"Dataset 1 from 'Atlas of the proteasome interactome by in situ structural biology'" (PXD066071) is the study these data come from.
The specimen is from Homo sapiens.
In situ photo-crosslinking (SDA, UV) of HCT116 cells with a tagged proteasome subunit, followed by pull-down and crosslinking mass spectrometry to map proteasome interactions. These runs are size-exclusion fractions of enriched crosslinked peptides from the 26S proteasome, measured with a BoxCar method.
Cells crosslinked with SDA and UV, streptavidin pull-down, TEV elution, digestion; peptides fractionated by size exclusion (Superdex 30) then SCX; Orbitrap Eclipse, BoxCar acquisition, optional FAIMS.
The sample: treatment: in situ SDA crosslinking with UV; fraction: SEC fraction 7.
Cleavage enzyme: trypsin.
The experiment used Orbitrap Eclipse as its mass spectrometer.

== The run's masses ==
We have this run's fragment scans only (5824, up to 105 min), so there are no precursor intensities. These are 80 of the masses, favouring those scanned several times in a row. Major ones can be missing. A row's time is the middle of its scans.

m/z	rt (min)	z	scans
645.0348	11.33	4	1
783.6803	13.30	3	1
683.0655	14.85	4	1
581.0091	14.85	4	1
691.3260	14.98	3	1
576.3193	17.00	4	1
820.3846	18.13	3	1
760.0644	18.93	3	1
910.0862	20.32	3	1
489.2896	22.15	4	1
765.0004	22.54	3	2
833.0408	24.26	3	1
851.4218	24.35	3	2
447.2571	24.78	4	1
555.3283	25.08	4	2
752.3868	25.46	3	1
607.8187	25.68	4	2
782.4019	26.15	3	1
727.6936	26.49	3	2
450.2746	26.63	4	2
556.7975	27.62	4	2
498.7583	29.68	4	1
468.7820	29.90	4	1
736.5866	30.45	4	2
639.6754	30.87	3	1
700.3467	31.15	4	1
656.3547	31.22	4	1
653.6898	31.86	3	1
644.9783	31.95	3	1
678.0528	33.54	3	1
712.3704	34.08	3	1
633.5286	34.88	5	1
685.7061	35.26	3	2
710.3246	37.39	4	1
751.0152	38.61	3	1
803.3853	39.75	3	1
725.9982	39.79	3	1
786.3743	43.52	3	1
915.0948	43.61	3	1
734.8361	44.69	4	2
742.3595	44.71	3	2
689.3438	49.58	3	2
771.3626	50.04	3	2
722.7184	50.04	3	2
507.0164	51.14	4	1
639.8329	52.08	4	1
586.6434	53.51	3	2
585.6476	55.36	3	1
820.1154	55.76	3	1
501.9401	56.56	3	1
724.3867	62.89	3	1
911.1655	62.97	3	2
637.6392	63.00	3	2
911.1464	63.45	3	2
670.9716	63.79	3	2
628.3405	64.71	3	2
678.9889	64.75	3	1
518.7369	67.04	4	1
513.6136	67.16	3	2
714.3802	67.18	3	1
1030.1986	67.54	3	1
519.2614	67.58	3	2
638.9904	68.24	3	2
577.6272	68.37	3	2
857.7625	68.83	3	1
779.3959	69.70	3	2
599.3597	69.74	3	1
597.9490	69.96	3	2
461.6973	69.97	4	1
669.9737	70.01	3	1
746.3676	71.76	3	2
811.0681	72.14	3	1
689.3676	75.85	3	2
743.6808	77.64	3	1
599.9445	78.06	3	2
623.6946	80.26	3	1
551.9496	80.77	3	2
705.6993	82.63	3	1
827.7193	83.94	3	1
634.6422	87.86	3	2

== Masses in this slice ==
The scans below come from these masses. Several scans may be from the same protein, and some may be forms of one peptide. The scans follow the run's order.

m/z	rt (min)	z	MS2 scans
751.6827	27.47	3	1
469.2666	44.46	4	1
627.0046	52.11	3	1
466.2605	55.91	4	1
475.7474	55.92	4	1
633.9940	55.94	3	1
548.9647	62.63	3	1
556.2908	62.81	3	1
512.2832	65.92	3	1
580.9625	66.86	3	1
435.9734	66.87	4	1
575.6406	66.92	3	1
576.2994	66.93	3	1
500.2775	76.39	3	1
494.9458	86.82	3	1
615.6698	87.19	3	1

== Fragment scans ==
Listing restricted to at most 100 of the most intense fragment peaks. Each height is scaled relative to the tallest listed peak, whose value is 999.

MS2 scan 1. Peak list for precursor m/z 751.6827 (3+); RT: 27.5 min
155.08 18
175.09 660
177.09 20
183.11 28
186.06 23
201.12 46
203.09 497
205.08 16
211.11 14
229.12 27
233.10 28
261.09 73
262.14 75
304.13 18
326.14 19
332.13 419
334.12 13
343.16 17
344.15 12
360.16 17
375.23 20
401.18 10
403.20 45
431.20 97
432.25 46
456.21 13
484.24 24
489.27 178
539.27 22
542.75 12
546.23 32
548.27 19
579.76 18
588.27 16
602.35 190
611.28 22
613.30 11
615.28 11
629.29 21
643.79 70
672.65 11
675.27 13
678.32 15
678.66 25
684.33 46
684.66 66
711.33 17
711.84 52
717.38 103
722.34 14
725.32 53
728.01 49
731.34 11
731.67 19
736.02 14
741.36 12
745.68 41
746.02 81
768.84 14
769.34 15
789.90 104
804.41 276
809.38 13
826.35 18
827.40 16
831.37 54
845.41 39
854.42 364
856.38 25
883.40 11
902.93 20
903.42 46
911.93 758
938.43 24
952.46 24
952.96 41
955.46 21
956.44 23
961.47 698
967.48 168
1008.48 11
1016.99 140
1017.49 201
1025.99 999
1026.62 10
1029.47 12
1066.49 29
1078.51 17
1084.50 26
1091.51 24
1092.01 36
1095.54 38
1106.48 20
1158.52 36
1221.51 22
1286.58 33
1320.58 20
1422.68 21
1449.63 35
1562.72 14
Likeliest peptide: AMEVDERPTEQYSDIGGLDK
Match probability: 99%
From: 26S proteasome regulatory subunit 6A (PSMC3, P17980)
Fragment matches:
y18++	1025.99
y16++	911.93
y17++	961.47
a2+	175.09
b2+	203.09
b3+	332.13
y15++	854.42
y8+	804.41
y18-H2O++ M+1	1017.49
y6+	602.35
y5+	489.27
y9+	967.48
y18-H2O++	1016.99
y14++	789.90
y7+	717.38
b4+	431.20
precursor-NH3+++	746.02
y2+	262.14
int(ME)	261.09
b11++	643.79
y18+++ M+1	684.66
b7+	831.37
b12++	725.32
y13++	711.84
y19+++	728.01
int(EV-CO)	201.12
y4+	432.25
y18+++	684.33
y16-NH3++	903.42
a4+	403.20
y17-NH3++	952.96
precursor-H2O+++	745.68
y15-H2O++	845.41
y10+	1095.54
b10+	1158.52
y19++ M+1	1092.01
b11+	1286.58
b5+	546.23
int(ME-CO)	233.10
int(EV)	229.12
y9++	484.24
y19++	1091.51
y17-H2O++	952.46
y10-H2O++	539.27
y13+	1422.68
y16-H2O++	902.93
y3+	375.23
y10++	548.27
int(EVD-H2O)	326.14
b14++	826.35
a3+	304.13
b10++	579.76
y10-NH3+	1078.51
int(MEV)	360.16
int(DIGG)	343.16
b13++ M+1	769.34
b13++	768.84
int(EV-H2O)	211.11
b6+	675.27
int(PTEQ)	456.21
int(EVD)	344.15
b9+	1029.47
int(DER)	401.18

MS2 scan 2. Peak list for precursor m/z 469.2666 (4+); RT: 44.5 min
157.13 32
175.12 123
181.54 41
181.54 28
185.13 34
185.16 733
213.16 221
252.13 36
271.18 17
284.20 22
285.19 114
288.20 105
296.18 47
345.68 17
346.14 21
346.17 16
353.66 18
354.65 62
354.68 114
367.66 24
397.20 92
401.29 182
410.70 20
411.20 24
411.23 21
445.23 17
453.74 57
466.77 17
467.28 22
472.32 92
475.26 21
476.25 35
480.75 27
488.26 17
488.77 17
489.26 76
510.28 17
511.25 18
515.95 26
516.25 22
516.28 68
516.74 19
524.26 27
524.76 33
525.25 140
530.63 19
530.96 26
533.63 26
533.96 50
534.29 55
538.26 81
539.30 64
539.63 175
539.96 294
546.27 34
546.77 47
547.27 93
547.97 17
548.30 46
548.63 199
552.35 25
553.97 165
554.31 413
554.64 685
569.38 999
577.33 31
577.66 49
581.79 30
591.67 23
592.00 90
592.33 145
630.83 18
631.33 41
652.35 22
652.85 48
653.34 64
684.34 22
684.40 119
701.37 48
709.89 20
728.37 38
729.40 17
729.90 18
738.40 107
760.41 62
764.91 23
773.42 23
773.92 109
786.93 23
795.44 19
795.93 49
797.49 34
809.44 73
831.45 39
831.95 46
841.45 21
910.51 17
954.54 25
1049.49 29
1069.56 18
Likeliest peptide: VIAATNRVDILDPALLR plus an aluminium ion in place of three protons (+23.958 Da), site not determined
Match probability: 90%
From: 26S proteasome regulatory subunit 6A (PSMC3, P17980)
Fragment matches:
y5+	569.38
a2+	185.16
y15+++	554.64
b2+	213.16
y3+	401.29
y16+++	592.33
y1+	175.12
y6+	684.40
y5++	285.19
y2+	288.20
y4+	472.32
y9-H2O++	516.28
b12++	653.34
y13++	760.41
y14++	795.93
y12-NH3++	701.37
y15++ M+1	831.95
y15++	831.45
y7+	797.49
int(IA)	185.13
int(IA-CO)	157.13
y14+++	530.96
y5-NH3+	552.35
y14-H2O++	786.93
b3+	284.20
y12++	709.89
y2-NH3+	271.18

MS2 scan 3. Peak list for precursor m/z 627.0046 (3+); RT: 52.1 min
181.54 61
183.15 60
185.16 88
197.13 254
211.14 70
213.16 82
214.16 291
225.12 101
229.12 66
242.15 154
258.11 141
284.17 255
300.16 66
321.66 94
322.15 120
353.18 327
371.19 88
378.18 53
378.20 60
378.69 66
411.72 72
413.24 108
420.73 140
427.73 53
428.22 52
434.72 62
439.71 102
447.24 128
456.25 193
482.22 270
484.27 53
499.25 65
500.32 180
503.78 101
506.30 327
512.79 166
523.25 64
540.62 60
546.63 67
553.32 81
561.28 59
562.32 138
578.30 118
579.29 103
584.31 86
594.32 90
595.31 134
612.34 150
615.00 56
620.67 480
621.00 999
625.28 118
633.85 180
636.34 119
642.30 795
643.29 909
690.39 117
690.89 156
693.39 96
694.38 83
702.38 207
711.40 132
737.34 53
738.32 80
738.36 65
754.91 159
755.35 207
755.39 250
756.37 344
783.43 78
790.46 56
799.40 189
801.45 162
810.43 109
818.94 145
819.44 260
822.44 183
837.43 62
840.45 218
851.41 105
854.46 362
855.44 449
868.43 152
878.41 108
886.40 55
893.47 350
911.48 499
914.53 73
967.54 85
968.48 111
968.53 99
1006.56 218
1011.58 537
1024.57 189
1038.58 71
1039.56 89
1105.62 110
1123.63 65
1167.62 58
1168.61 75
Likeliest peptide: QIQELVEAIVLPM[Oxidation]NHK at M+1
Match probability: 80%
Could also be: QIQELVEAIVLPM[Oxidation]N[Deamidated]HK (5%)
From: 26S proteasome regulatory subunit 6A (PSMC3, P17980)
Fragment matches for the leading candidate:
precursor-NH3+++	621.00
y5+	642.30
b8+	911.48
precursor-H2O+++	620.67
y7+	854.46
b8-H2O+	893.47
b3-NH3+	353.18
a2+	214.16
b4-NH3+	482.22
y14++ M+1	819.44
y2+	284.17
y6+	755.39
b9-H2O+	1006.56
b7+	840.45
b9+	1024.57
b7-H2O+	822.44
y11++	633.85
y13++	754.91
y12++ M+1	690.89
b2+	242.15
b5+	612.34
y14++	818.94
int(QE)	258.11
b5-NH3+	595.31
b6+	711.40
y5-CH4SO+	578.30
y5-NH3+	625.28
y12++	690.39
b10-H2O+	1105.62
y14-NH3++	810.43
int(LVEA)	413.24
b2-NH3+	225.12
b6-H2O+	693.39
y5++	321.66
b5-H2O+	594.32
int(LV-CO)	185.16
int(IQE)	371.19
y10++	584.31
y8+	967.54
b6-NH3+	694.38
int(LV)	213.16
y9+	1038.58
int(LP)	211.14
int(VEA)	300.16
int(VE)	229.12
b4+	499.25
b10+	1123.63
y6-NH3+	738.36
y7-NH3+	837.43
y6++	378.20
int(LP-CO)	183.15
y10+	1167.62
y7-CH4SO+	790.46
y8++	484.27
y7++	427.73

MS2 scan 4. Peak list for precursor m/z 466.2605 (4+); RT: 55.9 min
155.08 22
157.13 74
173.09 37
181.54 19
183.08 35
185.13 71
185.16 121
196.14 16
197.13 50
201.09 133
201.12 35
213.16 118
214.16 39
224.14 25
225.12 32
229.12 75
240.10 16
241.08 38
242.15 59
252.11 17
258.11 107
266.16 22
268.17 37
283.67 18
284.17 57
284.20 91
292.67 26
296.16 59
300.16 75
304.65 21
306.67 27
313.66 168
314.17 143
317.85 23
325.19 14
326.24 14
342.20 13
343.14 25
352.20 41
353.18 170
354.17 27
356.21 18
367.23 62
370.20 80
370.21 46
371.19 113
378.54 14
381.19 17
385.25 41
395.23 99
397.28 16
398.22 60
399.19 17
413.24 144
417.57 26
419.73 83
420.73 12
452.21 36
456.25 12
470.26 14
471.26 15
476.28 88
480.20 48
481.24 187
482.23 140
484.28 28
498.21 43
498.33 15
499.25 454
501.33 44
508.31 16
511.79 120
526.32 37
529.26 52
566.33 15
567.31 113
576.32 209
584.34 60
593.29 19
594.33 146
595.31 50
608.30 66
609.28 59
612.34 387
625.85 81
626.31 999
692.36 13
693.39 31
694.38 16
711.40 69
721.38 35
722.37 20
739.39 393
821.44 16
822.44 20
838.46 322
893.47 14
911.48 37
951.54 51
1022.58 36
Likeliest peptide: QIQELVEAIVLPMNHK
Match probability: 99%
From: 26S proteasome regulatory subunit 6A (PSMC3, P17980)
Fragment matches:
y5+	626.31
b4+	499.25
y6+	739.39
b5+	612.34
y7+	838.46
y10++	576.32
b4-H2O+	481.24
b3-NH3+	353.18
y5++	313.66
b5-H2O+	594.33
int(LVEA)	413.24
int(EAI)	314.17
b4-NH3+	482.23
int(EA)	201.09
int(LV-CO)	185.16
y9++	511.79
int(LV)	213.16
int(IQE)	371.19
y10-H2O++	567.31
int(QE)	258.11
int(AIV)	284.20
y8++	476.28
y7++	419.73
y11++	625.85
y6++	370.20
int(VEA)	300.16
int(VE)	229.12
int(AI-CO)	157.13
int(AI)	185.13
b6+	711.40
a5+	584.34
y3+	398.22
int(EAI-H2O)	296.16
y5-NH3+	609.28
b2+	242.15
y2+	284.17
y4+	529.26
y8+	951.54
b5-NH3+	595.31
int(PMNH)	480.20
b3+	370.21
b3-H2O+	352.20
a2+	214.16
int(EA-CO)	173.09
b8+	911.48
y9+	1022.58
int(VE-CO)	201.12
int(EA-H2O)	183.08
b2-NH3+	225.12
b6-H2O+	693.39
int(IQEL)	484.28
y11+++	417.57
int(PMN)	343.14
b2-H2O+	224.14
y8+++	317.85
y2-H2O+	266.16
b7-H2O+	822.44
y6-NH3+	722.37
int(NH)	252.11
y3-NH3+	381.19
int(AIVL)	397.28
y7-NH3+	821.44
b6-NH3+	694.38
int(QE-H2O)	240.10
a4+	471.26
int(IVL)	326.24
b8-H2O+	893.47
int(QELV)	470.26
int(ELV)	342.20

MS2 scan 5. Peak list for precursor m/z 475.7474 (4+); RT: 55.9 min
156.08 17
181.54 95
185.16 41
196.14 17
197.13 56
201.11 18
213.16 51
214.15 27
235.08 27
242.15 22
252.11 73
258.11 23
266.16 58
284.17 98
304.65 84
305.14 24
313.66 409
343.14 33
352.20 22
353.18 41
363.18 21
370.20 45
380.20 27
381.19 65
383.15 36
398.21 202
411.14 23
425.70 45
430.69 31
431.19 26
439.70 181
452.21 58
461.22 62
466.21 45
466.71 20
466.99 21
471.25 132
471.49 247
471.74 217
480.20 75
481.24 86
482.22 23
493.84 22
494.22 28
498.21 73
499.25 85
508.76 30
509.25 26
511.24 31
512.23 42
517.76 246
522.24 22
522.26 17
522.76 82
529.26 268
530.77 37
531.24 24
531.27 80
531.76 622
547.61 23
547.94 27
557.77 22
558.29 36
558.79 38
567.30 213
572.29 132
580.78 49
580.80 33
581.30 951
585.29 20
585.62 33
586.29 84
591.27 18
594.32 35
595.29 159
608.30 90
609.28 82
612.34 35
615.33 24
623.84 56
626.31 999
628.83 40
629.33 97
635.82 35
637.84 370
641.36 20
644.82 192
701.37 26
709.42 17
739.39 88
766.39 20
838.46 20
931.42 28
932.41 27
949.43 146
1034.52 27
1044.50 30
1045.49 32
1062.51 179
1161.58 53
Relative to scan 4, the neutral mass is about 37.95 Da heavier. Recurring here: scan 4's y2+, y3+, y4+, y5+, y5++, y6+, y6++ and y7+. Moved by the same mass, divided by the ion's charge: that scan's b8+ to 949.43, y10++ to 595.29, y11++ to 644.82.
Likeliest peptide: QIQELVEAIVLPMNHK with a calcium ion in place of two protons (+37.947 Da); the site is not settled
Match probability: 90%
From: 26S proteasome regulatory subunit 6A (PSMC3, P17980)
Fragment matches:
y5+	626.31
y5++	313.66
y4+	529.26
precursor-NH3++++	471.49
precursor-NH3++++ M+1	471.74
y3+	398.21
y11++	644.82
b9+	1062.51
y10++	595.29
b8+	949.43
precursor-H2O++++	471.25
y2+	284.17
y6+	739.39
b4-H2O+	481.24
b4+	499.25
y10-H2O++	586.29
y5-NH3+	609.28
int(PMNH)	480.20
int(NH)	252.11
y3-NH3+	381.19
y2-H2O+	266.16
b10+	1161.58
int(LV)	213.16
y6++	370.20
y4-NH3+	512.23
b3-NH3+	353.18
int(LV-CO)	185.16
int(MNH)	383.15
y11-H2O++	635.82
b5+	612.34
b5-H2O+	594.32
int(PMN)	343.14
b9-NH3+	1045.49
y4-H2O+	511.24
b9-H2O+	1044.50
b8-H2O+	931.42
y3-H2O+	380.20
a2+	214.15
b8-NH3+	932.41
a9+	1034.52
y12++	701.37
y5-NH3++	305.14
int(QE)	258.11
b4-NH3+	482.22
b3-H2O+	352.20
b2+	242.15
y7+	838.46

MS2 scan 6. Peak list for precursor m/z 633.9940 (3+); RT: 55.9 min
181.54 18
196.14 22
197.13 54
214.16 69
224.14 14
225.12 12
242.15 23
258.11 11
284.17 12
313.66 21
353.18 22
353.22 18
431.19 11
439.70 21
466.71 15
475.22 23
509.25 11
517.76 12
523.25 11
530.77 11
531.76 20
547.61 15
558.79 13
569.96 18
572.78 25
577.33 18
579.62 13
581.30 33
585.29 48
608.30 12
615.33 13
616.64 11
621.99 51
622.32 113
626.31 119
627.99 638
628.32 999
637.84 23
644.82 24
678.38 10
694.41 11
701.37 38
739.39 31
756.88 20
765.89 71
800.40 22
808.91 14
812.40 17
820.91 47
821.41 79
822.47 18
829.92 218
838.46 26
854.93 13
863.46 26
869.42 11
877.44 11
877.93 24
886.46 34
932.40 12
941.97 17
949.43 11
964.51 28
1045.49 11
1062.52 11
Same neutral mass as scan 5, at another charge and at about the same time. Recurring here: scan 5's b9+, y2+, y5+, y5++, y6+, y7+, y11++ and y12++.
Likeliest peptide: QIQELVEAIVLPMNHK with a calcium ion in place of two protons (+37.947 Da); the site is not settled
Match probability: 90%
From: 26S proteasome regulatory subunit 6A (PSMC3, P17980)
Fragment matches:
precursor-NH3+++	628.32
precursor-H2O+++	627.99
y14++	829.92
y5+	626.31
y14-NH3++	821.41
y13++	765.89
a2+	214.16
y14-H2O++	820.91
y12++	701.37
y15++	886.46
y6+	739.39
y7+	838.46
y11++	644.82
b2+	242.15
b3-NH3+	353.18
y5++	313.66
y13-H2O++	756.88
b2-H2O+	224.14
b2-NH3+	225.12
y2+	284.17
b8-NH3+	932.40
b15++	877.44
b9+	1062.52
b8+	949.43
b9-NH3+	1045.49
int(QE)	258.11

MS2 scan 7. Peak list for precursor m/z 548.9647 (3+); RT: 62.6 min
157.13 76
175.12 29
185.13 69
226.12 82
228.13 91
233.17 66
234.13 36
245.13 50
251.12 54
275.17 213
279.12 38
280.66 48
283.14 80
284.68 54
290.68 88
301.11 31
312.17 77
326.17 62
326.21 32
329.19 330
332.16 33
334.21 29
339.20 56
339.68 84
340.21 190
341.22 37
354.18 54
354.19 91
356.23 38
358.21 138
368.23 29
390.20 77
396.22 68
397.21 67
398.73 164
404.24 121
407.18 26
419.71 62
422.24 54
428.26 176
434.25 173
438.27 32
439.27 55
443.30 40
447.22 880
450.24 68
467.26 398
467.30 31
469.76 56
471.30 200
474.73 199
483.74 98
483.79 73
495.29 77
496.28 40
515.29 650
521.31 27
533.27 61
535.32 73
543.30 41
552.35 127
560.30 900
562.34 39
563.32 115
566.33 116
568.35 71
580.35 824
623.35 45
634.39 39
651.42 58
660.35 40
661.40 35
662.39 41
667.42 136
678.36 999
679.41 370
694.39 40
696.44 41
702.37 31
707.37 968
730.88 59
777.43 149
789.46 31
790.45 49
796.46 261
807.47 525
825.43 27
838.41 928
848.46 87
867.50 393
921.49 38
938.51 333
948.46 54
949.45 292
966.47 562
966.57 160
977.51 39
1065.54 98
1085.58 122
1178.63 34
Likeliest peptide: LAGPQLVQMFIGDGAK
Match probability: 99%
From: 26S proteasome regulatory subunit 6A (PSMC3, P17980)
Fragment matches:
y7+	707.37
y8+	838.41
y6+	560.30
y5+	447.22
b6+	580.35
y9+	966.47
b8+	807.47
b5+	467.26
b7+	679.41
b9+	938.51
y9-NH3+	949.45
y3+	275.17
y9-H2O++	474.73
a6+	552.35
b10+	1085.58
int(PQLVQ)	566.33
b6-NH3+	563.32
y9++	483.74
y10+	1065.54
y7++	354.19
int(VQ)	228.13
int(PQ)	226.12
int(GPQ)	283.14
y4+	390.20
a2+	157.13
b2+	185.13
int(GPQL)	396.22
b5-NH3+	450.24
y8++	419.71
y10++	533.27
y14++	730.88
a7+	651.42
b4+	339.20
a5+	439.27
y9-H2O+	948.46
int(MF-CO)	251.12
int(AGPQ)	354.18
b8-NH3+	790.45
y6++	280.66
precursor-NH3+++	543.30
b7-NH3+	662.39
b6-H2O+	562.34
b9-NH3+	921.49
int(MF)	279.12
int(QLV)	341.22
b7-H2O+	661.40
y11+	1178.63
int(PQLV)	438.27
b8-H2O+	789.46
y13++	702.37
int(GDGA)	301.11
int(QMF)	407.18

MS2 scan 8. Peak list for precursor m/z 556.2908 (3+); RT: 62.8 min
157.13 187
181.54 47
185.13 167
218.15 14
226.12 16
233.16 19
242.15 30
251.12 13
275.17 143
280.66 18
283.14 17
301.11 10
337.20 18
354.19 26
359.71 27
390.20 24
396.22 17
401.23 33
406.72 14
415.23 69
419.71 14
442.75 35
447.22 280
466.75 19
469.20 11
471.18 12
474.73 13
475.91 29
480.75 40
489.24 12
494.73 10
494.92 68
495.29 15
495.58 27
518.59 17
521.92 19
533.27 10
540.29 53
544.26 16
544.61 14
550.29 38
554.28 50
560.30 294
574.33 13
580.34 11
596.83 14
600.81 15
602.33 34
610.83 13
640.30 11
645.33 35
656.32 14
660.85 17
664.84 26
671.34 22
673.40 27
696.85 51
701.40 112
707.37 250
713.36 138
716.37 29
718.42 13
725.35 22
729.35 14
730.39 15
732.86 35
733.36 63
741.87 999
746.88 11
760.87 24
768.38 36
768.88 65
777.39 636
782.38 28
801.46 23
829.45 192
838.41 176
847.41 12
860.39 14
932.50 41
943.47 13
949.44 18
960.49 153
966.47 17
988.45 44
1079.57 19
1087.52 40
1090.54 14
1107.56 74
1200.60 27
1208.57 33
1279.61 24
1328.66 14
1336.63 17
Likeliest peptide: not identified

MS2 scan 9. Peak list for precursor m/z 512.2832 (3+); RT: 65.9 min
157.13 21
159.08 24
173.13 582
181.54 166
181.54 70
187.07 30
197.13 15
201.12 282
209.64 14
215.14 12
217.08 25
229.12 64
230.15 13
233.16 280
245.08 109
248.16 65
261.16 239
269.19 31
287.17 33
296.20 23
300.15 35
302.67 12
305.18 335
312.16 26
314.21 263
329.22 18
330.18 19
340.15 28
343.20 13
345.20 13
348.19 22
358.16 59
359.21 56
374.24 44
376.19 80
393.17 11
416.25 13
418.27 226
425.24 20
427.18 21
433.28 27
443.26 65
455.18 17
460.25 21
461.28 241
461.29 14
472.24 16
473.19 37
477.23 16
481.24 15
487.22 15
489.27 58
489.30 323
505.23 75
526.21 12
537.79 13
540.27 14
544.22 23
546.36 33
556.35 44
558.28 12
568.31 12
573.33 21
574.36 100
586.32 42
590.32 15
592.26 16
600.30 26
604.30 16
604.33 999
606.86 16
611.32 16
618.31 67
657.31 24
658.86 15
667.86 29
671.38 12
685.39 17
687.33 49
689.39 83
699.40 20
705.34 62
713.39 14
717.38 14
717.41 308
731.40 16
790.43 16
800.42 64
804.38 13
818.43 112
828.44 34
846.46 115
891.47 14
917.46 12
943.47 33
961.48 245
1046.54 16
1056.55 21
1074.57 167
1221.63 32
Likeliest peptide: SIIFIDELDAIGTK
Match probability: 99%
From: 26S proteasome regulatory subunit 6A (PSMC3, P17980)
Fragment matches:
y6+	604.33
a2+	173.13
y3+	305.18
y5+	489.30
y7+	717.41
b2+	201.12
int(IF-CO)	233.16
b3+	314.21
y9+	961.48
b4+	461.28
int(IF)	261.16
y4+	418.27
y10+	1074.57
y8+	846.46
b7+	818.43
int(DE)	245.08
b5+	574.36
b6+	689.39
int(FID)	376.19
int(FIDE)	505.23
b4-H2O+	443.26
y2+	248.16
b7-H2O+	800.42
int(ID)	229.12
int(IDE)	358.16
int(IFID)	489.27
y7++	359.21
b5-H2O+	556.35
int(IIF)	374.24
y6-H2O+	586.32
int(DELD)	473.19
int(LDA)	300.15
y8-H2O+	828.44
y9-H2O+	943.47
a5+	546.36
y3-H2O+	287.17
y11+	1221.63
int(DA)	187.07
y12++	667.86
int(IDE-H2O)	340.15
a4+	433.28
int(DE-CO)	217.08
int(GT)	159.08
b3-H2O+	296.20
y10-H2O+	1056.55
y7-H2O+	699.40
a7+	790.43
b9+	1046.54
y9-H2O++	472.24
y11++	611.32
y12-H2O++	658.86
y9++	481.24
y4++	209.64
int(AIGT)	343.20
y2-H2O+	230.15
y10++	537.79
b6-H2O+	671.38
y6++	302.67

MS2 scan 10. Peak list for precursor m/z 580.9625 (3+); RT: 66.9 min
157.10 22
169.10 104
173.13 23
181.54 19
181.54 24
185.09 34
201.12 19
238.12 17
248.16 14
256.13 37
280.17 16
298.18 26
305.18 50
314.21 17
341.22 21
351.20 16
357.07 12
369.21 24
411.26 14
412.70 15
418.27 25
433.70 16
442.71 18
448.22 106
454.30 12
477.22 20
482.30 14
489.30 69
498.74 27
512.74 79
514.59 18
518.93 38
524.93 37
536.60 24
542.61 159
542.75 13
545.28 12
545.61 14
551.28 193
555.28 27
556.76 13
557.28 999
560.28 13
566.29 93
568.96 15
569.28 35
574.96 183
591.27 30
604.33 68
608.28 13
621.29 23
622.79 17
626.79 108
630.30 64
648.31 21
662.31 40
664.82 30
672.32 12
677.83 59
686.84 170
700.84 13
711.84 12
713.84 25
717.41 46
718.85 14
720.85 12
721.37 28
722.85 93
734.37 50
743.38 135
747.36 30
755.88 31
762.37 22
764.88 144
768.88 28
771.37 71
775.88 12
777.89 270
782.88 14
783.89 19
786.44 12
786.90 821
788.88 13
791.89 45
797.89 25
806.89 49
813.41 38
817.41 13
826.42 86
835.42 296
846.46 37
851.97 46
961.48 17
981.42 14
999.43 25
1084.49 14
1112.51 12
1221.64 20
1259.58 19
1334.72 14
Compared with scan 9, the neutral mass is about 206.04 Da heavier. Recurring here: that scan's y2+, y3+, y4+, y5+, y6+, y7+ and y8+.
Likeliest peptide: APSIIFIDELDAIGTK with a calcium ion in place of two protons (+37.947 Da) (unlocalised)
Match probability: 90%
From: 26S proteasome regulatory subunit 6A (PSMC3, P17980)
Fragment matches:
y15+++	557.28
y14++	786.90
y15++	835.42
y14-H2O++	777.89
precursor-H2O+++	574.96
y12++	686.84
y13++	743.38
b2+	169.10
y15-H2O++	826.42
y5+	489.30
y6+	604.33
y11++	630.30
y12-H2O++	677.83
y13-H2O++	734.37
y3+	305.18
y7+	717.41
y8+	846.46
b3+	256.13
y14+++	524.93
int(PS)	185.09
int(PSI)	298.18
y4+	418.27
y9+	999.43
b4+	369.21
y11-H2O++	621.29
int(PS-CO)	157.10
a4+	341.22
y4-NH3++	201.12
y11+	1259.58
b3-H2O+	238.12
int(SII)	314.21
int(PSI-H2O)	280.17
b4-H2O+	351.20
y9-H2O+	981.42
b5+	482.30
y2+	248.16
int(PSII)	411.26
y10++	556.76
y10+	1112.51
a5+	454.30

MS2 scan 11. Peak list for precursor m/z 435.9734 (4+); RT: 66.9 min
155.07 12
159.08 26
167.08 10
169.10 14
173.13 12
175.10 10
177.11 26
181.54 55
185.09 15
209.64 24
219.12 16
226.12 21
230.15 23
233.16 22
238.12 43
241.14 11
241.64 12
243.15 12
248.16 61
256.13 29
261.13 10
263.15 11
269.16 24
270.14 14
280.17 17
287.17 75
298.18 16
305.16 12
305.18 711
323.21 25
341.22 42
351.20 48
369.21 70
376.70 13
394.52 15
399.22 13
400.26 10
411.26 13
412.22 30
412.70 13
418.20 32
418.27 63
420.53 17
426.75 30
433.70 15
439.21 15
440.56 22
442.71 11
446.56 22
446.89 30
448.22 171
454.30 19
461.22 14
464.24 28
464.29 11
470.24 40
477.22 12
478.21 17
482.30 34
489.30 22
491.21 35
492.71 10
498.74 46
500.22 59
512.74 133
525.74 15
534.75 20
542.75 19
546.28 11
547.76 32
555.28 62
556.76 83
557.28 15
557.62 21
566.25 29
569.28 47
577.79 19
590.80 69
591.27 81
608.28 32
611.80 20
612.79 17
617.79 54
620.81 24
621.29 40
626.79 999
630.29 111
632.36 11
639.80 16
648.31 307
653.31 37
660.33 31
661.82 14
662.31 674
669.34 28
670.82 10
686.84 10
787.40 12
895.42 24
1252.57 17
Same neutral mass as scan 10, in a different charge state and at about the same time. The peaks in common include scan 10's b5+, y2+, y3+, y4+, y5+, y10++, y11++ and y12++.
Likeliest peptide: APSIIFIDELDAIGTK + a calcium ion in place of two protons (+37.947 Da) (site open)
Match probability: 90%
From: 26S proteasome regulatory subunit 6A (PSMC3, P17980)
Fragment matches:
y3+	305.18
y11++	630.29
y10++	556.76
y3-H2O+	287.17
b4+	369.21
y4+	418.27
y2+	248.16
y9++	500.22
b4-H2O+	351.20
b3-H2O+	238.12
a4+	341.22
y11-H2O++	621.29
y9-H2O++	491.21
b5+	482.30
y10-H2O++	547.76
b3+	256.13
y4++	209.64
b8+	895.42
y2-H2O+	230.15
y5+	489.30
a5+	454.30
int(PSI-H2O)	280.17
b11+	1252.57
int(PSI)	298.18
b2+	169.10
int(PSII)	411.26
b5-H2O+	464.29
y4-H2O+	400.26
y12++	686.84

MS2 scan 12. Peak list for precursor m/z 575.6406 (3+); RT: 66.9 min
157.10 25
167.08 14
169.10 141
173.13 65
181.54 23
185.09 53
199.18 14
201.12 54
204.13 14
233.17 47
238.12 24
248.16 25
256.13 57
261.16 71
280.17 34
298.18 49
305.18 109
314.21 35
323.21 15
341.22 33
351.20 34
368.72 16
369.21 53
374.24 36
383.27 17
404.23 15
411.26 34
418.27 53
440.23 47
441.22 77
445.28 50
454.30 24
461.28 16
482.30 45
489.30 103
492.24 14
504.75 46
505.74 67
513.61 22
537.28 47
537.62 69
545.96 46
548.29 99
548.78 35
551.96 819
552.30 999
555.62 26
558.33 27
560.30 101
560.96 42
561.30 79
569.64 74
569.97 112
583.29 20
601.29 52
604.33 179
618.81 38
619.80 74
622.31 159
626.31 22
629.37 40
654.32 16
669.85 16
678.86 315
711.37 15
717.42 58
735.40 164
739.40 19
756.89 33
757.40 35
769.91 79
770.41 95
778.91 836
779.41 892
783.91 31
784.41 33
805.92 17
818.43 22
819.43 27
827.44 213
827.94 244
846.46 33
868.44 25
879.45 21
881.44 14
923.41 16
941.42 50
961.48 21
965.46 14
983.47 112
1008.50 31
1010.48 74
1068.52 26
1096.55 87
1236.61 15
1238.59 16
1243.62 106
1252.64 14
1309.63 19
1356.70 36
Relative to scan 11, this peptide measures about 15.96 Da lighter. Shared peaks include that scan's b2+, b3+, b4+, b5+, y2+, y3+, y4+ and y5+. Moved by the same mass, divided by the ion's charge: scan 11's b11+ to 1236.61, y9++ to 492.24, y10++ to 548.78, y11++ to 622.31, y12++ to 678.86.
Likeliest peptide: APSIIFIDELDAIGTK + a sodium ion in place of a proton (+21.982 Da) (site open)
Match probability: 90%
From: 26S proteasome regulatory subunit 6A (PSMC3, P17980)
Fragment matches:
y15+++ M+1	552.30
y14++ M+1	779.41
y14++	778.91
y15+++	551.96
y12++	678.86
y15++ M+1	827.94
y15++	827.44
y6+	604.33
y13++	735.40
y11++	622.31
b2+	169.10
y9+	983.47
precursor-NH3+++	569.97
y3+	305.18
y11+	1243.62
y5+	489.30
y14-H2O++ M+1	770.41
y10+	1096.55
y14-H2O++	769.91
precursor-H2O+++	569.64
y7+	717.42
b3+	256.13
y4-NH3++	201.12
int(PS)	185.09
y4+	418.27
b4+	369.21
int(PSI)	298.18
b5+	482.30
b6+	629.37
y12+	1356.70
y10++	548.78
int(SII)	314.21
int(PSI-H2O)	280.17
b4-H2O+	351.20
int(PSII)	411.26
a4+	341.22
b9+	1008.50
int(PSIIF)	558.33
y8+	868.44
y2+	248.16
int(PS-CO)	157.10
b3-H2O+	238.12
a5+	454.30
y15-H2O++	818.43
int(SIIF)	461.28
y12-H2O++	669.85
b11+	1236.61
y9-H2O+	965.46
y9++	492.24
int(PS-H2O)	167.08

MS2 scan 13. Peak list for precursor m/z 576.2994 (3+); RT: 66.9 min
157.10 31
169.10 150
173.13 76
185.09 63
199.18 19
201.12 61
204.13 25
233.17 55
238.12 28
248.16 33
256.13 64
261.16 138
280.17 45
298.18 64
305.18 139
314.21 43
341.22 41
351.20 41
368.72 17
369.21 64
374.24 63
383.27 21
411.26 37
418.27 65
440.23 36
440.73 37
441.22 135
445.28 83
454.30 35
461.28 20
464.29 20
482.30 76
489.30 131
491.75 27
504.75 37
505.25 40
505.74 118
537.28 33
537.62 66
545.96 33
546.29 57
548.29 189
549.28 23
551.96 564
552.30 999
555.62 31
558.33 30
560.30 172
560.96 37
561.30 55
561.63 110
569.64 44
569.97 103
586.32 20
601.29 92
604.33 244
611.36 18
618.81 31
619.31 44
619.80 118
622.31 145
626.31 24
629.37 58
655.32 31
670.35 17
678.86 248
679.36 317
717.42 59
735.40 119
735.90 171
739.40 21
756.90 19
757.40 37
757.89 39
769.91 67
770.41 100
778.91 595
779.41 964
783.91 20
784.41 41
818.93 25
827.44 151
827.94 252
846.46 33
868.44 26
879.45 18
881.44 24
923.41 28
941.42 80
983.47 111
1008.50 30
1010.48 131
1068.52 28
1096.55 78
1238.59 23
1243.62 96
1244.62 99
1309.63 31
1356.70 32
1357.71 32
Compared with scan 12, the neutral mass is about 1.98 Da heavier. Shared peaks include scan 12's b5+, b6+, y2+, y3+, y4+, y5+, y6+ and y7+. Shifted by that mass: that scan's b9+ to 1010.48, b11+ to 1238.59.
Likeliest peptide: APSIIFIDELDAIGTK and an aluminium ion in place of three protons (+23.958 Da), position not fixed by the fragments
Match probability: 90%
From: 26S proteasome regulatory subunit 6A (PSMC3, P17980)
Fragment matches:
y6+	604.33
b2+	169.10
y3+	305.18
y5+	489.30
b9+	1010.48
b5+	482.30
y4+	418.27
b4+	369.21
b3+	256.13
y4-NH3++	201.12
y7+	717.42
b6+	629.37
b4-H2O+	351.20
a4+	341.22
a5+	454.30
y2+	248.16
y8+	846.46
b12+	1309.63
b3-H2O+	238.12
b8+	881.44
b11+	1238.59
b5-H2O+	464.29
y6-H2O+	586.32
b6-H2O+	611.36

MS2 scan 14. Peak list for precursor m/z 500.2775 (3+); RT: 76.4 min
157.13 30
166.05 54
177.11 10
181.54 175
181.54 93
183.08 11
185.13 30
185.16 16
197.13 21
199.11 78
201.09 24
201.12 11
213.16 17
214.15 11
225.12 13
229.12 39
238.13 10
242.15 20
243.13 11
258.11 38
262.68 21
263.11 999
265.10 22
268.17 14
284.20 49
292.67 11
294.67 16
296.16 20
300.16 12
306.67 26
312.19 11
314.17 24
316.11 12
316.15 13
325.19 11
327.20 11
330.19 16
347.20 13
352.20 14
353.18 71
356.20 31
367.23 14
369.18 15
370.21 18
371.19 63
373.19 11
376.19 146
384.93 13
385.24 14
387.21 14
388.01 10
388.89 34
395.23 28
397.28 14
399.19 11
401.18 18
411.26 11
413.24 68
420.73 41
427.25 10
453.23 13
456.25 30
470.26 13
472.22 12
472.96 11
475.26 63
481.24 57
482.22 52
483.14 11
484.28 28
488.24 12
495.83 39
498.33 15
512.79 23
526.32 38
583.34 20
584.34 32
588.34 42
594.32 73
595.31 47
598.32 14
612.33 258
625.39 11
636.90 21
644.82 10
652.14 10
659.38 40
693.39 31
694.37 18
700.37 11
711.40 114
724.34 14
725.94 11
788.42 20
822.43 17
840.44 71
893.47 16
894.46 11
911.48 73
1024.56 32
Relative to scan 4, the neutral mass is about 363.20 Da lighter. The peaks in common include scan 4's b2+, b3+, b5+, b6+ and b8+. Moved by the same mass: scan 4's y4+ to 166.05 (y1+ here), y5+ to 263.11 (y2+ here), y6+ to 376.19 (y3+ here), y7+ to 475.26 (y4+ here), y8+ to 588.34 (y5+ here).
Likeliest peptide: QIQELVEAIVLPM[Oxidation]
Match probability: 99%
From: 26S proteasome regulatory subunit 6A (PSMC3, P17980)
Fragment matches:
y2+	263.11
b5+	612.33
y3+	376.19
b6+	711.40
y2-CH4SO+	199.11
b8+	911.48
b5-H2O+	594.32
b7+	840.44
b3-NH3+	353.18
int(LVEA)	413.24
int(IQE)	371.19
y4+	475.26
b4-H2O+	481.24
y1+	166.05
b4-NH3+	482.22
int(AIV)	284.20
b5-NH3+	595.31
y5+	588.34
y6+	659.38
int(VE)	229.12
int(QE)	258.11
a5+	584.34
b9+	1024.56
b6-H2O+	693.39
int(AI-CO)	157.13
int(AI)	185.13
int(IQEL)	484.28
int(EAI)	314.17
int(EA)	201.09
b2+	242.15
int(EAI-H2O)	296.16
y7+	788.42
b3+	370.21
b6-NH3+	694.37
b7-H2O+	822.43
int(LV)	213.16
int(LV-CO)	185.16
b8-H2O+	893.47
b3-H2O+	352.20
int(AIVL)	397.28
b2-NH3+	225.12
int(QELV)	470.26
int(VEA)	300.16
y3-CH4SO+	312.19
int(EA-H2O)	183.08
b8-NH3+	894.46
a2+	214.15
y4-CH4SO+	411.26
int(EL)	243.13
int(VE-CO)	201.12

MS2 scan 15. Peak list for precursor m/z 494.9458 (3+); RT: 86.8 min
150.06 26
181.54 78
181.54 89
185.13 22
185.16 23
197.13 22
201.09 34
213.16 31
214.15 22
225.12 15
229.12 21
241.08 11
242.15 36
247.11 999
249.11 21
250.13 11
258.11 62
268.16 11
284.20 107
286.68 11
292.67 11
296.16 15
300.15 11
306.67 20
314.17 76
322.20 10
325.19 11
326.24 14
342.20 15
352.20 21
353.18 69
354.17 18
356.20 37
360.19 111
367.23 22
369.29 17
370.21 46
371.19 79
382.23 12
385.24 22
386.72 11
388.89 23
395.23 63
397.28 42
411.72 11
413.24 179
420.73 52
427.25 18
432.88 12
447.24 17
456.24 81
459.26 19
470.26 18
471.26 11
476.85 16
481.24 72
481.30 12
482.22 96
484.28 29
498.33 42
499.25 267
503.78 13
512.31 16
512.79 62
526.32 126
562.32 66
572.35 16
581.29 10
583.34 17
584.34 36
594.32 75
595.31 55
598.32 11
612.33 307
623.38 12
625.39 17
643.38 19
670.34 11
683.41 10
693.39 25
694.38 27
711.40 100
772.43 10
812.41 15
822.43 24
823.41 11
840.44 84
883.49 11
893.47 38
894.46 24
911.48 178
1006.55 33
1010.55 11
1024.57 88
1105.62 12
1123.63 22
Compared with scan 14, this peptide measures about 16.00 Da lighter. Recurring here: scan 14's b2+, b3+, b5+, b6+, b7+, b8+ and b9+. Moved by the same mass: that scan's y1+ to 150.06, y2+ to 247.11, y3+ to 360.19, y4+ to 459.26, y5+ to 572.35.
Likeliest peptide: QIQELVEAIVLPM
Match probability: 99%
From: 26S proteasome regulatory subunit 6A (PSMC3, P17980)
Fragment matches:
y2+	247.11
b5+	612.33
b4+	499.25
int(LVEA)	413.24
b8+	911.48
y3+	360.19
int(AIV)	284.20
b6+	711.40
b4-NH3+	482.22
b9+	1024.57
b7+	840.44
int(IQE)	371.19
int(EAI)	314.17
b5-H2O+	594.32
b4-H2O+	481.24
b3-NH3+	353.18
int(QE)	258.11
b5-NH3+	595.31
b3+	370.21
int(AIVL)	397.28
b8-H2O+	893.47
b2+	242.15
a5+	584.34
int(EA)	201.09
b9-H2O+	1006.55
int(LV)	213.16
int(IQEL)	484.28
b6-NH3+	694.38
y1+	150.06
b6-H2O+	693.39
b7-H2O+	822.43
b8-NH3+	894.46
int(LV-CO)	185.16
int(AI)	185.13
a2+	214.15
b10+	1123.63
int(VE)	229.12
b3-H2O+	352.20
y4+	459.26
y6+	643.38
int(QELV)	470.26
y5+	572.35
b2-NH3+	225.12
int(EAI-H2O)	296.16
int(ELV)	342.20
int(IVL)	326.24
b10-H2O+	1105.62
a8+	883.49
b7-NH3+	823.41
int(VEA)	300.15
a4+	471.26
y7+	772.43
a6+	683.41

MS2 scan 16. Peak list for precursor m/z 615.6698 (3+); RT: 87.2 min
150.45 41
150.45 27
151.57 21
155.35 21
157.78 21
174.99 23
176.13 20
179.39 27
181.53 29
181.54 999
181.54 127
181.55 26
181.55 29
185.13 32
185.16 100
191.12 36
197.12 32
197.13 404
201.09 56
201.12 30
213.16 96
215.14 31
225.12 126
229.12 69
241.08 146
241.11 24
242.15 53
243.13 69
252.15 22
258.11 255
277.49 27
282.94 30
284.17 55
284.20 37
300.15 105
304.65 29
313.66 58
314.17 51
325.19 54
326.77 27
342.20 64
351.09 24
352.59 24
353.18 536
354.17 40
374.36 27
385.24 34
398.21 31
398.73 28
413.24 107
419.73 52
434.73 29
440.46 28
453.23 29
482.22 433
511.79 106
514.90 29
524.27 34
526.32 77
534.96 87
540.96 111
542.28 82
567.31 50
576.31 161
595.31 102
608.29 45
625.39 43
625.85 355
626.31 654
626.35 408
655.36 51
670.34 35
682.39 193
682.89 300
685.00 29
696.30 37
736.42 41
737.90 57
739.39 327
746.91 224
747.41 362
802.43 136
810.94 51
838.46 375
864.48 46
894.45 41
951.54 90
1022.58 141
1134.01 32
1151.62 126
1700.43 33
Against scan 4, the neutral mass is about 17.03 Da lighter. Recurring here: that scan's y6+, y7+, y7++, y8+, y9+, y9++, y10++ and y11++. Moved by the same mass: scan 4's b2+ to 225.12, b3+ to 353.18, b4+ to 482.22, b5+ to 595.31, b8+ to 894.45.
Likeliest peptide: [Gln->pyro-Glu]-QIQELVEAIVLPMNHK
Match probability: 99%
From: 26S proteasome regulatory subunit 6A (PSMC3, P17980)
Fragment matches:
y5+	626.31
b3+	353.18
b4+	482.22
y11++ M+1	626.35
a2+	197.13
y7+	838.46
y13++ M+1	747.41
y11++	625.85
y6+	739.39
y12++ M+1	682.89
int(QE)	258.11
y13++	746.91
y12++	682.39
y10++	576.31
y9+	1022.58
y14-NH3++	802.43
b2+	225.12
y10+	1151.62
y14+++	540.96
int(LVEA)	413.24
y9++	511.79
int(VEA)	300.15
b5+	595.31
int(LV-CO)	185.16
int(LV)	213.16
y8+	951.54
int(EL)	243.13
int(VE)	229.12
int(ELV)	342.20
y5++	313.66
y13-H2O++	737.90
int(EA)	201.09
y2+	284.17
a3+	325.19
int(IQ)	242.15
y7++	419.73
y14++	810.94
int(EAI)	314.17
y10-H2O++	567.31
b8+	894.45
int(AIV)	284.20
int(AI)	185.13
int(EL-CO)	215.14
y3+	398.21
int(VE-CO)	201.12

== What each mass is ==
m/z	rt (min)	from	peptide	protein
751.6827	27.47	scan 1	AMEVDERPTEQYSDIGGLDK	PSMC3
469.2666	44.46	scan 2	VIAATNRVDILDPALLR with an aluminium ion in place of three protons (+23.958 Da); the site is not settled	PSMC3
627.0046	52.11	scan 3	QIQELVEAIVLPM[Oxidation]NHK at M+1 (uncertain)	PSMC3
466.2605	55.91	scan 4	QIQELVEAIVLPMNHK	PSMC3
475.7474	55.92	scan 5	QIQELVEAIVLPMNHK + a calcium ion in place of two protons (+37.947 Da) (site open)	PSMC3
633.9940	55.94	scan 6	QIQELVEAIVLPMNHK and a calcium ion in place of two protons (+37.947 Da), position not fixed by the fragments	PSMC3
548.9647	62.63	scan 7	LAGPQLVQMFIGDGAK	PSMC3
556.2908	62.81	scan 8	unknown	-
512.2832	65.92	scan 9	SIIFIDELDAIGTK	PSMC3
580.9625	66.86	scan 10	APSIIFIDELDAIGTK, carrying a calcium ion in place of two protons (+37.947 Da) at an undetermined site	PSMC3
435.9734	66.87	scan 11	APSIIFIDELDAIGTK + a calcium ion in place of two protons (+37.947 Da) (site open)	PSMC3
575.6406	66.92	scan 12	APSIIFIDELDAIGTK, carrying a sodium ion in place of a proton (+21.982 Da) at an undetermined site	PSMC3
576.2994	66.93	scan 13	APSIIFIDELDAIGTK with an aluminium ion in place of three protons (+23.958 Da) (unlocalised)	PSMC3
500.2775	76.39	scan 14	QIQELVEAIVLPM[Oxidation]	PSMC3
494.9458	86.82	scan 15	QIQELVEAIVLPM	PSMC3
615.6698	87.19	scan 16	[Gln->pyro-Glu]-QIQELVEAIVLPMNHK	PSMC3

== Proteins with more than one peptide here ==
- Scans 1, 2, 3, 4, 5, 6, 7, 9, 10, 11, 12, 13, 14, 15 and 16: 7 peptides of 26S proteasome regulatory subunit 6A (PSMC3, P17980). These scans cover residues 174-209, 251-266, 279-294 and 328-344 of its 439 residues.